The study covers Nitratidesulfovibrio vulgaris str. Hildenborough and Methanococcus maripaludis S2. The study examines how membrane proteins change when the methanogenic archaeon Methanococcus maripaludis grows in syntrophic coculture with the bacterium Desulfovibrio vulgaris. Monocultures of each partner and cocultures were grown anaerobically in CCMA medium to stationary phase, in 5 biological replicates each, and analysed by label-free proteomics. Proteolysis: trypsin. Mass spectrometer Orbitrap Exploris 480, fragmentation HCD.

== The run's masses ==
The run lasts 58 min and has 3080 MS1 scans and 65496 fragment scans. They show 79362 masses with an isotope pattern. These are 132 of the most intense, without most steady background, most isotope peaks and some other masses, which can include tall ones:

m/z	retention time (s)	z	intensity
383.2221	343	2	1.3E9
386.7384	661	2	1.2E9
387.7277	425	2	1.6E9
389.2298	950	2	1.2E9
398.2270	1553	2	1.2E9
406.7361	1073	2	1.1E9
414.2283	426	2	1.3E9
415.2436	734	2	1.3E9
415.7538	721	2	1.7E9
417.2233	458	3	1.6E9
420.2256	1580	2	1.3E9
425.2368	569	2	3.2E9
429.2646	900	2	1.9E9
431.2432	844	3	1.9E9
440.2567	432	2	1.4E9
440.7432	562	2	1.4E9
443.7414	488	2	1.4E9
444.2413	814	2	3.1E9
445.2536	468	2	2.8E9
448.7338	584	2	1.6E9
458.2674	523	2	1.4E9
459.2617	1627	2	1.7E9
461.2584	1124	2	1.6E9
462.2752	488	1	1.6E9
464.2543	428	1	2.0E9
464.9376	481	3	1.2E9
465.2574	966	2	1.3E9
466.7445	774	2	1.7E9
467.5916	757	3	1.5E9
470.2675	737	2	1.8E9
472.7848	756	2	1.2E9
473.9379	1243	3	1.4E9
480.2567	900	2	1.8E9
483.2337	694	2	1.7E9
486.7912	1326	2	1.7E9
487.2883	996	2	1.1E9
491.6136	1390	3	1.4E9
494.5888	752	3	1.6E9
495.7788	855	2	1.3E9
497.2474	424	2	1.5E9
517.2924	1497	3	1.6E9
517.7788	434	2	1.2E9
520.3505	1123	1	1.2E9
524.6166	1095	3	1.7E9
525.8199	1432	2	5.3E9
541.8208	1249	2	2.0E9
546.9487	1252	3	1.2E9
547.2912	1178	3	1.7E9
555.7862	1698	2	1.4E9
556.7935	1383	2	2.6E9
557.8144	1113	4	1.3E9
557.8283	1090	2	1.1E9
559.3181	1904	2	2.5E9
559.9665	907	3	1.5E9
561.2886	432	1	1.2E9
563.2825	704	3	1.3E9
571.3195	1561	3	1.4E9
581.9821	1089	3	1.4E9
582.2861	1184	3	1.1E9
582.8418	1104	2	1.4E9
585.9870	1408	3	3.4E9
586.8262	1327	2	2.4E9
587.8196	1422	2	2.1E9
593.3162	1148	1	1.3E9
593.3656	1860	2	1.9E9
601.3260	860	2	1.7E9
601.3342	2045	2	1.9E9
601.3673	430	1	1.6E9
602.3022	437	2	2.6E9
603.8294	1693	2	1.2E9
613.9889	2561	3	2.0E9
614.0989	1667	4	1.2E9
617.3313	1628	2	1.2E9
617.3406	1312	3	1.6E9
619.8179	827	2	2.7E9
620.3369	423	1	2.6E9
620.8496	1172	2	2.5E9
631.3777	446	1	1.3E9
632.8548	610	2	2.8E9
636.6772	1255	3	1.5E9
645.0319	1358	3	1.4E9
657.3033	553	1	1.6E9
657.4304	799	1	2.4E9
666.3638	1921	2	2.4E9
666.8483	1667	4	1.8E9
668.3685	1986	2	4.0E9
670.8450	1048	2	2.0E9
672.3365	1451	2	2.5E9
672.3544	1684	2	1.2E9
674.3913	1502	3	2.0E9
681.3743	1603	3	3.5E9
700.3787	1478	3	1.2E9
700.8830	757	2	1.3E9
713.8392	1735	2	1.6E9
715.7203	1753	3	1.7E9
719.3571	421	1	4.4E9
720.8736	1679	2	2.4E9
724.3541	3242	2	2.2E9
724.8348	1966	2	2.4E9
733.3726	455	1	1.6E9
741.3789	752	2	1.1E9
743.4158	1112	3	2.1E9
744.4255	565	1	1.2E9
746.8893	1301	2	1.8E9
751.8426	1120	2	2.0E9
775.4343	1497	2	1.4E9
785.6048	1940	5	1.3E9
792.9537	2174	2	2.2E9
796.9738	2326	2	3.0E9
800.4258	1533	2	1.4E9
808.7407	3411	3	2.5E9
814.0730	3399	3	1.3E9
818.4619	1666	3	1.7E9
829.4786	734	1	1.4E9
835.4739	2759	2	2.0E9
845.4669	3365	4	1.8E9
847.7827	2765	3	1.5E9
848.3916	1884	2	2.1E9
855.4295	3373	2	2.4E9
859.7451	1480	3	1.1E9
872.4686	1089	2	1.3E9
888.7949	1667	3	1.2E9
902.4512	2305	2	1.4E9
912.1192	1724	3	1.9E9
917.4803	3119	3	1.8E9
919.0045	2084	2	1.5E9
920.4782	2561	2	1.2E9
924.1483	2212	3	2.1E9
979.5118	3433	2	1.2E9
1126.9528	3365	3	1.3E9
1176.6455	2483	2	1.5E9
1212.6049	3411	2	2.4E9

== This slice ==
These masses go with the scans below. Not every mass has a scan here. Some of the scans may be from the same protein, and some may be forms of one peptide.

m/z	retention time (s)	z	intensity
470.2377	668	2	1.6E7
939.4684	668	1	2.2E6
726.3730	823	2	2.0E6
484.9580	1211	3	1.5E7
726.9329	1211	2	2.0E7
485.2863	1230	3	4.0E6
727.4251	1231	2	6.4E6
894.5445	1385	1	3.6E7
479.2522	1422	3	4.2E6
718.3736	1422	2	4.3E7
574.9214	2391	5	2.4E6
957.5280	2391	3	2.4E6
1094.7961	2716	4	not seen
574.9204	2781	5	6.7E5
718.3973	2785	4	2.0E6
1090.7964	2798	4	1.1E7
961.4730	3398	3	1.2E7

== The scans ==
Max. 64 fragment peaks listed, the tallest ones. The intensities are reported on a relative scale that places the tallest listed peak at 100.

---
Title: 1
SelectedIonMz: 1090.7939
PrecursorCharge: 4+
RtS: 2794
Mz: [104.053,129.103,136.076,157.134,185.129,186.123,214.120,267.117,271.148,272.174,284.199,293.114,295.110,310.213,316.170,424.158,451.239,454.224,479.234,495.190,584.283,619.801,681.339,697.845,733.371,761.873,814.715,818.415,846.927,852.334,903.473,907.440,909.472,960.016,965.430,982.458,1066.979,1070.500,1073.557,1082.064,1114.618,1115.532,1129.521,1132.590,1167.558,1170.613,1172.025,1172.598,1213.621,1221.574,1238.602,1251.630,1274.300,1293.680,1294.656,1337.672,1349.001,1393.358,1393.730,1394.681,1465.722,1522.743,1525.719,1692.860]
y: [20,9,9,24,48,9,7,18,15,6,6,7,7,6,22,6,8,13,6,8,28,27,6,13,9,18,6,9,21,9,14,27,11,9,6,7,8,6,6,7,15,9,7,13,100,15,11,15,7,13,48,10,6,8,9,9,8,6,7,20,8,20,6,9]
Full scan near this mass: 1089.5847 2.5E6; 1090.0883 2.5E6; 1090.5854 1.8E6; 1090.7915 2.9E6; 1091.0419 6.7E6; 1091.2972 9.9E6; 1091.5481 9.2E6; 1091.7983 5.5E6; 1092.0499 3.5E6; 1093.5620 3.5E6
Fragment ions: {"104.053": "imm(M)", "136.076": "imm(Y)", "157.134": "a2", "185.129": "b2", "267.117": "internal MY-CO", "272.174": "y2", "284.199": "internal ILG", "293.114": "internal YE", "295.110": "internal MY", "310.213": "internal PLV", "316.170": "b3", "424.158": "internal MYE", "451.239": "a4", "454.224": "y8 2+", "479.234": "b4", "495.190": "internal AMYE", "584.283": "y10 2+", "619.801": "y11 2+", "681.339": "y6", "697.845": "y13 2+", "733.371": "y14 2+", "761.873": "y15 2+", "818.415": "y16 2+", "846.927": "y17 2+", "852.334": "b7", "903.473": "y18 2+", "907.440": "y8", "960.016": "y19 2+", "965.430": "b8", "1066.979": "b18 2+", "1070.500": "y9", "1114.618": "y22 2+", "1132.590": "y32 3+", "1167.558": "y10", "1172.025": "b20 2+", "1221.574": "b21 2+", "1238.602": "y11", "1251.630": "y35 3+", "1294.656": "y36 3+", "1337.672": "y12", "1349.001": "y37 3+", "1394.681": "y13", "1465.722": "y14", "1522.743": "y15", "1692.860": "y17"}
Assignment: IAMYEDEITEENTHVEIDPLVILGIGAGVAPYPEHNSAPR (99%)
From: DNA-directed RNA polymerase subunit beta (rpoB1, Q6LXI9)

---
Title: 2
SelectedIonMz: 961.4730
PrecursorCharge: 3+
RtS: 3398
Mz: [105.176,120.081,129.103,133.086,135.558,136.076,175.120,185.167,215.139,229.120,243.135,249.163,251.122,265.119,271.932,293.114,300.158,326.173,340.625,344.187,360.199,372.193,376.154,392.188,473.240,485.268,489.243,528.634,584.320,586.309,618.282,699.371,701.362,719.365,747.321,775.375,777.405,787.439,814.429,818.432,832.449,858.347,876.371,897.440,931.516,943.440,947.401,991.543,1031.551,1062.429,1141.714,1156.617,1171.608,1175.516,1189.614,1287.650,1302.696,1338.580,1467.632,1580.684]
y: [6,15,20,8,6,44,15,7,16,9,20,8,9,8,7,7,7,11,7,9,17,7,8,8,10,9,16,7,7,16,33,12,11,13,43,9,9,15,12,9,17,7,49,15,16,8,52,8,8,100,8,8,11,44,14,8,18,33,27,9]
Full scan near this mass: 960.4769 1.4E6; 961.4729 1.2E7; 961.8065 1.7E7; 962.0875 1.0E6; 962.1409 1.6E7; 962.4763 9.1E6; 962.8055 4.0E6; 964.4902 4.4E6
Fragment ions: {"120.081": "imm(F)", "136.076": "imm(Y)", "175.120": "y1", "215.139": "a2", "229.120": "internal LD", "243.135": "b2", "265.119": "internal EY-CO", "293.114": "internal EY", "300.158": "internal LDA", "326.173": "b3-H2O", "344.187": "b3", "360.199": "y3", "473.240": "b4-H2O", "489.243": "y4", "618.282": "y5", "701.362": "b6-H2O", "719.365": "b6", "747.321": "y6", "814.429": "b7-H2O", "832.449": "b7", "858.347": "y7-H2O", "876.371": "y7", "931.516": "b8", "947.401": "y8", "1062.429": "y9", "1171.608": "b11-H2O", "1175.516": "y10", "1189.614": "b11", "1302.696": "b12", "1338.580": "y11", "1467.632": "y12", "1580.684": "y13"}
Assignment: ELTFLDLVNSGIIEYLDAEEEENAR (99%)
From: DNA-directed RNA polymerase subunit beta (rpoB1, Q6LXI9)

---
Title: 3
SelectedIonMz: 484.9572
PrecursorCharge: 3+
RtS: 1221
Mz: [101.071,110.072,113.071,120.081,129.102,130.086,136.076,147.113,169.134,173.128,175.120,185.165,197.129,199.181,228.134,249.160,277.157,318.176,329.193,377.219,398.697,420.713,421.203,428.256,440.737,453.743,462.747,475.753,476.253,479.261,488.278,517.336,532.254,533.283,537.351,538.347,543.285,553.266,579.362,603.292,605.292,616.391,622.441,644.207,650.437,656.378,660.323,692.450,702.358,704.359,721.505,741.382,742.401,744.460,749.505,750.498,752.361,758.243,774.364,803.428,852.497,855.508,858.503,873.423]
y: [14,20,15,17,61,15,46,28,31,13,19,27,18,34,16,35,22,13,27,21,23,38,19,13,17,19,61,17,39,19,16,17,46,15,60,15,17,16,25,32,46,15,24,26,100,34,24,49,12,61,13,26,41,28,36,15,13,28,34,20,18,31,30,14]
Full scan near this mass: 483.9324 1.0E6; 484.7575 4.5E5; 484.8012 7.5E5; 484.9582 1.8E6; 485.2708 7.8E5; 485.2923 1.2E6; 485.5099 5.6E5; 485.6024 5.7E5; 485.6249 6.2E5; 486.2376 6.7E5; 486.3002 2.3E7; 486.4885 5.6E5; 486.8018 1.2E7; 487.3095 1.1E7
Fragment ions: {"129.102": "y1-H2O", "130.086": "y1-NH3", "147.113": "y1", "428.256": "y12 3+", "537.351": "b5", "605.292": "y6", "622.441": "a6", "650.437": "b6", "704.359": "y7", "749.505": "b7", "803.428": "y8"}
Assignment: AVRPLIVVENGASK (90%)
From: DNA-directed RNA polymerase subunit beta (rpoB1, Q6LXI9)

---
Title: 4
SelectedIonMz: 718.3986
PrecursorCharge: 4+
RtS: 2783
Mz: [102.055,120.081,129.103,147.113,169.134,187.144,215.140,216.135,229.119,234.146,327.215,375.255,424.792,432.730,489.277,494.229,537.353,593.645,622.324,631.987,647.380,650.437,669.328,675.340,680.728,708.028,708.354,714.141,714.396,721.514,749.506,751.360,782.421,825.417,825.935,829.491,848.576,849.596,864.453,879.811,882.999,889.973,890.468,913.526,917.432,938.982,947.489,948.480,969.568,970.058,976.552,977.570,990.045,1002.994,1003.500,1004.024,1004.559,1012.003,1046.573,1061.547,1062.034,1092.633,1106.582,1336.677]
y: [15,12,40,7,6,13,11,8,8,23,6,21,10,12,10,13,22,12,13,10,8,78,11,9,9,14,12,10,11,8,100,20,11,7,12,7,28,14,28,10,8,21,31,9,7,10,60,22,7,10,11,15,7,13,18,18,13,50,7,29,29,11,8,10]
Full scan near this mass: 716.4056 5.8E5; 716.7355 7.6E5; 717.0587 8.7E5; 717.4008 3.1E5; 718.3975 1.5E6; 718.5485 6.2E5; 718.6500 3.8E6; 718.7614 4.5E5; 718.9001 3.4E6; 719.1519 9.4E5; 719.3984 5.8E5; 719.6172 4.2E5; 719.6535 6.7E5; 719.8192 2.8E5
Compared with scan 3, this peptide measures about 1417.72 Da heavier. The peaks in common include scan 3's b5, b6, b7 and y1.
Fragment ions: {"102.055": "imm(E)", "129.103": "y1-H2O", "147.113": "y1", "216.135": "y2-H2O", "229.119": "internal VE", "234.146": "y2", "327.215": "b3", "375.255": "b7 2+", "424.792": "b8 2+", "432.730": "y7 2+", "489.277": "y8 2+", "494.229": "y4", "537.353": "b5", "593.645": "y16 3+", "622.324": "y5", "631.987": "y17 3+", "650.437": "b6", "708.028": "y19 3+", "714.141": "p-NH3 4+", "714.396": "p-NH3 4+ 13C", "721.514": "a7", "749.506": "b7", "751.360": "y6", "782.421": "y13 2+", "825.935": "y14 2+", "848.576": "b8", "864.453": "y7", "879.811": "b24 3+", "882.999": "b17 2+", "889.973": "y16 2+", "890.468": "y16 2+ 13C", "947.489": "y17 2+", "1002.994": "y18-H2O 2+", "1003.500": "y18-NH3 2+", "1012.003": "y18 2+", "1061.547": "y19 2+", "1092.633": "b10", "1106.582": "y9", "1336.677": "y11"}
Assignment: AVRPLIVVEN(deam)GASKVTEEILEKMESK (98%)
From: DNA-directed RNA polymerase subunit beta (rpoB1, Q6LXI9)

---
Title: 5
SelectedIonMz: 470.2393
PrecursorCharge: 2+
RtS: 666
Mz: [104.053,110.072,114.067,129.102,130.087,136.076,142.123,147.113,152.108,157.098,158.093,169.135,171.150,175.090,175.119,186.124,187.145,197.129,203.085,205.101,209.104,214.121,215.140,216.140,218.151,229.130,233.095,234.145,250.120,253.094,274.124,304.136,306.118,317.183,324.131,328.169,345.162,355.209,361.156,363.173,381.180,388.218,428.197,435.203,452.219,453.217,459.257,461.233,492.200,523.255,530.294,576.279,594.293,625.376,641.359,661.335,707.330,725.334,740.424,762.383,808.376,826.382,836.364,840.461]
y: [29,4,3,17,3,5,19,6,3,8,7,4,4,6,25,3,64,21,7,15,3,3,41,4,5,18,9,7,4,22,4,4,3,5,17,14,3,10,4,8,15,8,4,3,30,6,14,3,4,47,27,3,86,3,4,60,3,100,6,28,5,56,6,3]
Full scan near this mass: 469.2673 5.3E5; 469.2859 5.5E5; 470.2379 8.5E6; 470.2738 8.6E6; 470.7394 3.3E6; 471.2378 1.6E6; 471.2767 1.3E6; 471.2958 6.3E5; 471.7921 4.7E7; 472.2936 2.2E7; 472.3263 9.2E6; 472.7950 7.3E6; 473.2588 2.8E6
Fragment ions: {"104.053": "imm(M)", "129.102": "y1-H2O", "130.087": "y1-NH3", "147.113": "y1", "175.090": "internal MA-CO", "187.145": "a2", "197.129": "b2-H2O", "203.085": "internal MA", "205.101": "internal TM-CO", "214.121": "internal AAA", "215.140": "b2", "233.095": "internal TM", "234.145": "y2", "274.124": "internal MAA", "304.136": "internal TMA", "317.183": "y3-CH4SO", "328.169": "b3-H2O", "345.162": "internal MAAA", "361.156": "internal AAAM(ox)", "363.173": "y7 2+", "381.180": "y3", "388.218": "y4-CH4SO", "452.219": "y4", "459.257": "y5-CH4SO", "461.233": "p-H2O 2+", "523.255": "y5", "530.294": "y6-CH4SO", "576.279": "y6-H2O", "594.293": "y6", "661.335": "y7-CH4SO", "707.330": "y7-H2O", "725.334": "y7", "762.383": "y8-CH4SO", "808.376": "y8-H2O", "826.382": "y8"}
Assignment: ITMAAAM(ox)SK (99%)
From: DNA-directed RNA polymerase subunit beta (rpoB1, Q6LXI9)

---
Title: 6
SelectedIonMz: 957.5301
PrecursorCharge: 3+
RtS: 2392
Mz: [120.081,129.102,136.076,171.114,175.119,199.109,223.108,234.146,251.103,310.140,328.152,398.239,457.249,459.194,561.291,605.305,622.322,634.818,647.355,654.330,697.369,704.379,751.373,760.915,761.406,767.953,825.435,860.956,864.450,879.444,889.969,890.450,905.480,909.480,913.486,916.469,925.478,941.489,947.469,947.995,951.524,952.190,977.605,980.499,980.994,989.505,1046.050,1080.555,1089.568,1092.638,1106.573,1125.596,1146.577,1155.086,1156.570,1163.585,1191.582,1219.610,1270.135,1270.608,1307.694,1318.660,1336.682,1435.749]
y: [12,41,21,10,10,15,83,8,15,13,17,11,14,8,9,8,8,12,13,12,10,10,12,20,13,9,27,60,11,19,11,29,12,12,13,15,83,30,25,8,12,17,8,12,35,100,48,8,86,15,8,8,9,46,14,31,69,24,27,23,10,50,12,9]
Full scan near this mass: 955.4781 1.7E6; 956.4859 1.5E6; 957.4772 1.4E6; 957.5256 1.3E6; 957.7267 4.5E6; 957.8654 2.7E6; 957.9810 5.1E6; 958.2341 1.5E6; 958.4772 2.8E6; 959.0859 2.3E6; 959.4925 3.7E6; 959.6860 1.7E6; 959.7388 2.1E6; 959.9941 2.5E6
The same neutral mass as scan 4, in a different charge state, but 7 min earlier. Recurring here: scan 4's y2, y5, y6, y7, y9, y11, y16 2+ and y17 2+.
Fragment ions: {"129.102": "y1-H2O", "171.114": "b2", "234.146": "y2", "605.305": "y5-NH3", "622.322": "y5", "751.373": "y6", "767.953": "b15 2+", "864.450": "y7", "889.969": "y16 2+", "947.469": "y17 2+", "951.524": "p-H2O 3+", "977.605": "b9", "1089.568": "y9-NH3", "1092.638": "b10", "1106.573": "y9", "1318.660": "y11-H2O", "1336.682": "y11", "1435.749": "y12"}
Assignment: AVRPLIVVEN(deam)GASKVTEEILEKMESK (90%)
From: DNA-directed RNA polymerase subunit beta (rpoB1, Q6LXI9)

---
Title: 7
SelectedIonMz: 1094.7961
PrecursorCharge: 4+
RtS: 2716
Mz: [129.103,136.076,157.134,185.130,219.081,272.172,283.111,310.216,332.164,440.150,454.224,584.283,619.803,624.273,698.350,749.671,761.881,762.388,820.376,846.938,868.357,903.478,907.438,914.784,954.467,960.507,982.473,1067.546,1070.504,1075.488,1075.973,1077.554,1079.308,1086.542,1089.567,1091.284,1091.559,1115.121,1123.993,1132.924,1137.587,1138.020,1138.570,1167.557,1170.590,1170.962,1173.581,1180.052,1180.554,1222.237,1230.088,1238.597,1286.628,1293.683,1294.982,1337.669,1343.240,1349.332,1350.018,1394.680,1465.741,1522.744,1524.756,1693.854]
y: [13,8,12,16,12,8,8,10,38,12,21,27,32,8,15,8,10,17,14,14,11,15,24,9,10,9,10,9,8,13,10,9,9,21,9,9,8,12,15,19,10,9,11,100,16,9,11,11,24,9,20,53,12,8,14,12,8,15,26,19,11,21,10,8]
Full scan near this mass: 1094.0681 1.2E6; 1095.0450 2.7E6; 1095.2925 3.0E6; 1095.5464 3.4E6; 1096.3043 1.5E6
Against scan 1, this peptide measures about 16.01 Da heavier. The peaks in common include that scan's y11 2+, y12, y13, y14, y15, y15 2+, y17 2+ and y18 2+. Moved by the same mass, divided by the ion's charge: that scan's b20 2+ to 1180.052.
Fragment ions: {"136.076": "imm(Y)", "157.134": "a2", "185.130": "b2", "219.081": "internal AM(ox)", "272.172": "y2", "310.216": "internal PLV", "332.164": "b3", "440.150": "internal M(ox)YE", "454.224": "y8 2+", "584.283": "y10 2+", "619.803": "y11 2+", "624.273": "b5", "761.881": "y15 2+", "762.388": "y15 2+ 13C", "846.938": "y17 2+", "903.478": "y18 2+", "907.438": "y8", "1070.504": "y9", "1167.557": "y10", "1180.052": "b20 2+", "1180.554": "b20 2+ 13C", "1238.597": "y11", "1337.669": "y12", "1394.680": "y13", "1465.741": "y14", "1522.744": "y15"}
Assignment: IAM(ox)YEDEITEENTHVEIDPLVILGIGAGVAPYPEHNSAPR (90%)
From: DNA-directed RNA polymerase subunit beta (rpoB1, Q6LXI9)

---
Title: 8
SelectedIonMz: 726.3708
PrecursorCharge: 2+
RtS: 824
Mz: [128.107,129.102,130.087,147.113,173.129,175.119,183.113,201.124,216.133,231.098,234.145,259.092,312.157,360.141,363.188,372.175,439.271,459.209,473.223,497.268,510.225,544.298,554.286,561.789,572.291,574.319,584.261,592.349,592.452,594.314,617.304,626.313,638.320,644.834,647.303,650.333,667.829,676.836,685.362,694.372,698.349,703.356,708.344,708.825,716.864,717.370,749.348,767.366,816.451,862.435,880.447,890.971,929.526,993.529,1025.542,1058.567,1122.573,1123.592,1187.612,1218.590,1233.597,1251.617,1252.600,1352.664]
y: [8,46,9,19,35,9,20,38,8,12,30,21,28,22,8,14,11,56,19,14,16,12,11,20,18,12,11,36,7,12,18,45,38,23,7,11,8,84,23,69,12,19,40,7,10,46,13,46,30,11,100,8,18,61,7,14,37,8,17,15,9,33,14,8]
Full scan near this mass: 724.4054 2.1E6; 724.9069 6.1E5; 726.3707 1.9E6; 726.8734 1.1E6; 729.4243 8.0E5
Fragment ions: {"129.102": "y1-H2O", "130.087": "y1-NH3", "147.113": "y1", "173.129": "a2", "183.113": "b2-H2O", "201.124": "b2", "216.133": "y2-H2O", "231.098": "internal TE", "234.145": "y2", "259.092": "internal EE", "312.157": "b3-H2O", "360.141": "internal TEE", "363.188": "y3", "372.175": "internal EEI", "459.209": "b4", "473.223": "internal TEEI", "497.268": "y8 2+", "510.225": "y4", "544.298": "a5", "554.286": "b5-H2O", "561.789": "y9 2+", "572.291": "b5", "574.319": "y5-CH4SO", "594.314": "y10-CH4SO 2+", "617.304": "y10-H2O 2+", "626.313": "y10 2+", "638.320": "y5", "644.834": "y11-CH4SO 2+", "667.829": "y11-H2O 2+", "676.836": "y11 2+", "694.372": "p-CH4SO 2+", "717.370": "p-H2O 2+", "749.348": "y6-H2O", "767.366": "y6", "816.451": "y7-CH4SO", "862.435": "y7-H2O", "880.447": "y7", "929.526": "y8-CH4SO", "993.529": "y8", "1122.573": "y9", "1187.612": "y10-CH4SO", "1218.590": "b10", "1233.597": "y10-H2O", "1251.617": "y10", "1352.664": "y11"}
Assignment: VTEEILEKM(ox)ESK (99%)
From: DNA-directed RNA polymerase subunit beta (rpoB1, Q6LXI9)

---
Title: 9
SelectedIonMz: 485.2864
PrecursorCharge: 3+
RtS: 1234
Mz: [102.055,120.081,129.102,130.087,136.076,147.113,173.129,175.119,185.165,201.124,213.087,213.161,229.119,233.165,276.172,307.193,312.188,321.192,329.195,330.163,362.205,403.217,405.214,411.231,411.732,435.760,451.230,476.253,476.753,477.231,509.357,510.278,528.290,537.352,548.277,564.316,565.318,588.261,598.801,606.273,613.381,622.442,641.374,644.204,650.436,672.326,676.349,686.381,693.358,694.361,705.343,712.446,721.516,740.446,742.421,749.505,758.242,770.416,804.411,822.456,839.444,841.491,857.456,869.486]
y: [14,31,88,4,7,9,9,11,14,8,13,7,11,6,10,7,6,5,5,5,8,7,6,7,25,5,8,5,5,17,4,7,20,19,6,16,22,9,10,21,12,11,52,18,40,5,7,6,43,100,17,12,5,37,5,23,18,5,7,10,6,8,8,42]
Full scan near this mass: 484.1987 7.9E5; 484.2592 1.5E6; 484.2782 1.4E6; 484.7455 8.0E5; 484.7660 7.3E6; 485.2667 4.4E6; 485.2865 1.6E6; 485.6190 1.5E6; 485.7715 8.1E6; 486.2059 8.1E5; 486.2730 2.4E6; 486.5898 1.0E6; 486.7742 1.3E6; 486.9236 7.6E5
Relative to scan 3, this peptide measures about 0.99 Da heavier. The peaks in common include that scan's b5, b6, b7 and y1. Moved by the same mass: scan 3's y6 to 606.273, y7 to 705.343, y8 to 804.411.
Fragment ions: {"102.055": "imm(E)", "129.102": "y1-H2O", "130.087": "y1-NH3", "147.113": "y1", "362.205": "y4", "477.231": "y5", "509.357": "a5", "537.352": "b5", "564.316": "y11 2+", "588.261": "y6-H2O", "606.273": "y6", "622.442": "a6", "650.436": "b6", "705.343": "y7", "749.505": "b7", "804.411": "y8"}
Assignment: AVRPLIVVEN(deam)GASK (98%)
From: DNA-directed RNA polymerase subunit beta (rpoB1, Q6LXI9)

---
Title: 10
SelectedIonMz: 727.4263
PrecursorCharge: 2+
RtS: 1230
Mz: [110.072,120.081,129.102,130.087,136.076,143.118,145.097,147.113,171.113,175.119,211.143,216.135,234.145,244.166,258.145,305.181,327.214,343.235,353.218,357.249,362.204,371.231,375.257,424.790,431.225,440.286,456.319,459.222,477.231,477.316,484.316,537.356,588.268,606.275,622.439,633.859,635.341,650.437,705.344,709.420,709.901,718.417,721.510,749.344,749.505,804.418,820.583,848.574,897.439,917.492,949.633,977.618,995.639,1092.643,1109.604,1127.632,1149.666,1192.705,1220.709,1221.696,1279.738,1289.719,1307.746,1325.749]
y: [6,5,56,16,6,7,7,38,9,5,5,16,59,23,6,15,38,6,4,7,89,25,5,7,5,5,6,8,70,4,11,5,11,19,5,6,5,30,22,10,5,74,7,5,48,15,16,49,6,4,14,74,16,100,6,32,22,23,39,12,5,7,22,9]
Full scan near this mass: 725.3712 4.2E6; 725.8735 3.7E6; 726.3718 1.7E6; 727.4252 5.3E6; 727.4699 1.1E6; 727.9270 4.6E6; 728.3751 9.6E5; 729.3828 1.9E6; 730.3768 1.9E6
The same neutral mass as scan 9, in a different charge state and at about the same time. Recurring here: that scan's b6, b7, y1, y4, y5, y6, y7 and y8.
Fragment ions: {"129.102": "y1-H2O", "130.087": "y1-NH3", "143.118": "a2", "147.113": "y1", "171.113": "b2", "211.143": "internal PL", "216.135": "y2-H2O", "234.145": "y2", "305.181": "y3", "327.214": "b3", "362.204": "y4", "375.257": "b7 2+", "424.790": "b8 2+", "459.222": "y5-H2O", "477.231": "y5", "537.356": "b5", "588.268": "y6-H2O", "606.275": "y6", "622.439": "a6", "633.859": "y12-NH3 2+", "650.437": "b6", "705.344": "y7", "718.417": "p-H2O 2+", "721.510": "a7", "749.505": "b7", "804.418": "y8", "820.583": "a8", "848.574": "b8", "917.492": "y9", "977.618": "b9", "1092.643": "b10", "1127.632": "y11", "1149.666": "b11", "1192.705": "a12", "1220.709": "b12", "1279.738": "a13", "1289.719": "b13-H2O", "1307.746": "b13"}
Assignment: AVRPLIVVEN(deam)GASK (99%)
From: DNA-directed RNA polymerase subunit beta (rpoB1, Q6LXI9)

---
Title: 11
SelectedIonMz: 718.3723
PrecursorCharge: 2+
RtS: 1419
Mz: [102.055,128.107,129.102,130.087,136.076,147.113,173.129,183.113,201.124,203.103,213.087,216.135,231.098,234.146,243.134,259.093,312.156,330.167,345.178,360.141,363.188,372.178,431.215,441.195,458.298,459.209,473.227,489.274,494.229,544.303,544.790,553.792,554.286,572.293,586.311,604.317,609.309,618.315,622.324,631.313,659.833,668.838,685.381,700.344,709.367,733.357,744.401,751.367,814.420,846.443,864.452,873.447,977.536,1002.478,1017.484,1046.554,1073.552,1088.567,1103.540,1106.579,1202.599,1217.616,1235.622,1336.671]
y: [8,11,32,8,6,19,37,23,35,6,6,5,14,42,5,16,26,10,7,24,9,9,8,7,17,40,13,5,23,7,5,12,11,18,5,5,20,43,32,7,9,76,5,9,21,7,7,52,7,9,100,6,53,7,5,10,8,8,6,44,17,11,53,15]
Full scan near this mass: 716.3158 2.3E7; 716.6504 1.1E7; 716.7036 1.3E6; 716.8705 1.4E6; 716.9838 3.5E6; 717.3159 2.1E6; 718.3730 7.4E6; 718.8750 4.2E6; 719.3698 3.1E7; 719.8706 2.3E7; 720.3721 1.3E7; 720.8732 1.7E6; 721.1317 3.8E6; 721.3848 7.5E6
Against scan 8, this peptide measures about 16.00 Da lighter. Shared peaks include that scan's b2, b4, b5, y1, y2 and y3. Shifted by that mass: scan 8's b10 to 1202.599, y4 to 494.229, y5 to 622.324, y6 to 751.367, y7 to 864.452.
Fragment ions: {"102.055": "imm(E)", "129.102": "y1-H2O", "130.087": "y1-NH3", "147.113": "y1", "173.129": "a2", "183.113": "b2-H2O", "201.124": "b2", "203.103": "internal TE-CO", "213.087": "internal TE-H2O", "216.135": "y2-H2O", "231.098": "internal TE", "234.146": "y2", "243.134": "internal EI", "259.093": "internal EE", "312.156": "b3-H2O", "330.167": "b3", "345.178": "y3-H2O", "360.141": "internal TEE", "363.188": "y3", "372.178": "internal EEI", "431.215": "a4", "441.195": "b4-H2O", "459.209": "b4", "473.227": "internal TEEI", "489.274": "y8 2+", "494.229": "y4", "544.303": "a5", "544.790": "y9-H2O 2+", "553.792": "y9 2+", "554.286": "b5-H2O", "572.293": "b5", "604.317": "y5-H2O", "609.309": "y10-H2O 2+", "618.315": "y10 2+", "622.324": "y5", "659.833": "y11-H2O 2+", "668.838": "y11 2+", "685.381": "b6", "709.367": "p-H2O 2+", "733.357": "y6-H2O", "751.367": "y6", "814.420": "b7", "846.443": "y7-H2O", "864.452": "y7", "977.536": "y8", "1073.552": "b9", "1088.567": "y9-H2O", "1106.579": "y9", "1202.599": "b10", "1217.616": "y10-H2O", "1235.622": "y10", "1336.671": "y11"}
Assignment: VTEEILEKMESK (99%)
From: DNA-directed RNA polymerase subunit beta (rpoB1, Q6LXI9)

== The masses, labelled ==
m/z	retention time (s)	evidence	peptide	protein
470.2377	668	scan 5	ITMAAAM(ox)SK	rpoB1
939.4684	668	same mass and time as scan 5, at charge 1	ITMAAAM(ox)SK	rpoB1
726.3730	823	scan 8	VTEEILEKM(ox)ESK	rpoB1
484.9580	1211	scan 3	AVRPLIVVENGASK	rpoB1
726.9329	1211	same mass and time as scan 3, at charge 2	AVRPLIVVENGASK	rpoB1
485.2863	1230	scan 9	AVRPLIVVEN(deam)GASK	rpoB1
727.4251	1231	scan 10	AVRPLIVVEN(deam)GASK	rpoB1
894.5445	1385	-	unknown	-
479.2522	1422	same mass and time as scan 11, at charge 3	VTEEILEKMESK	rpoB1
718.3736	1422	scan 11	VTEEILEKMESK	rpoB1
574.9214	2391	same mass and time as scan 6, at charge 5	AVRPLIVVEN(deam)GASKVTEEILEKMESK	rpoB1
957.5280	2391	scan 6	AVRPLIVVEN(deam)GASKVTEEILEKMESK	rpoB1
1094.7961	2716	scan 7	IAM(ox)YEDEITEENTHVEIDPLVILGIGAGVAPYPEHNSAPR	rpoB1
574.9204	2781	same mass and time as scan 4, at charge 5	AVRPLIVVEN(deam)GASKVTEEILEKMESK	rpoB1
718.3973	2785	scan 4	AVRPLIVVEN(deam)GASKVTEEILEKMESK	rpoB1
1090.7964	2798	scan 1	IAMYEDEITEENTHVEIDPLVILGIGAGVAPYPEHNSAPR	rpoB1
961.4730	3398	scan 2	ELTFLDLVNSGIIEYLDAEEEENAR	rpoB1

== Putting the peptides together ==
- Scans 1, 2, 3, 4, 5, 6, 7, 8, 9, 10 and 11: 6 peptides of DNA-directed RNA polymerase subunit beta (rpoB1, Q6LXI9). These scans cover residues 60-159 of its 611 residues.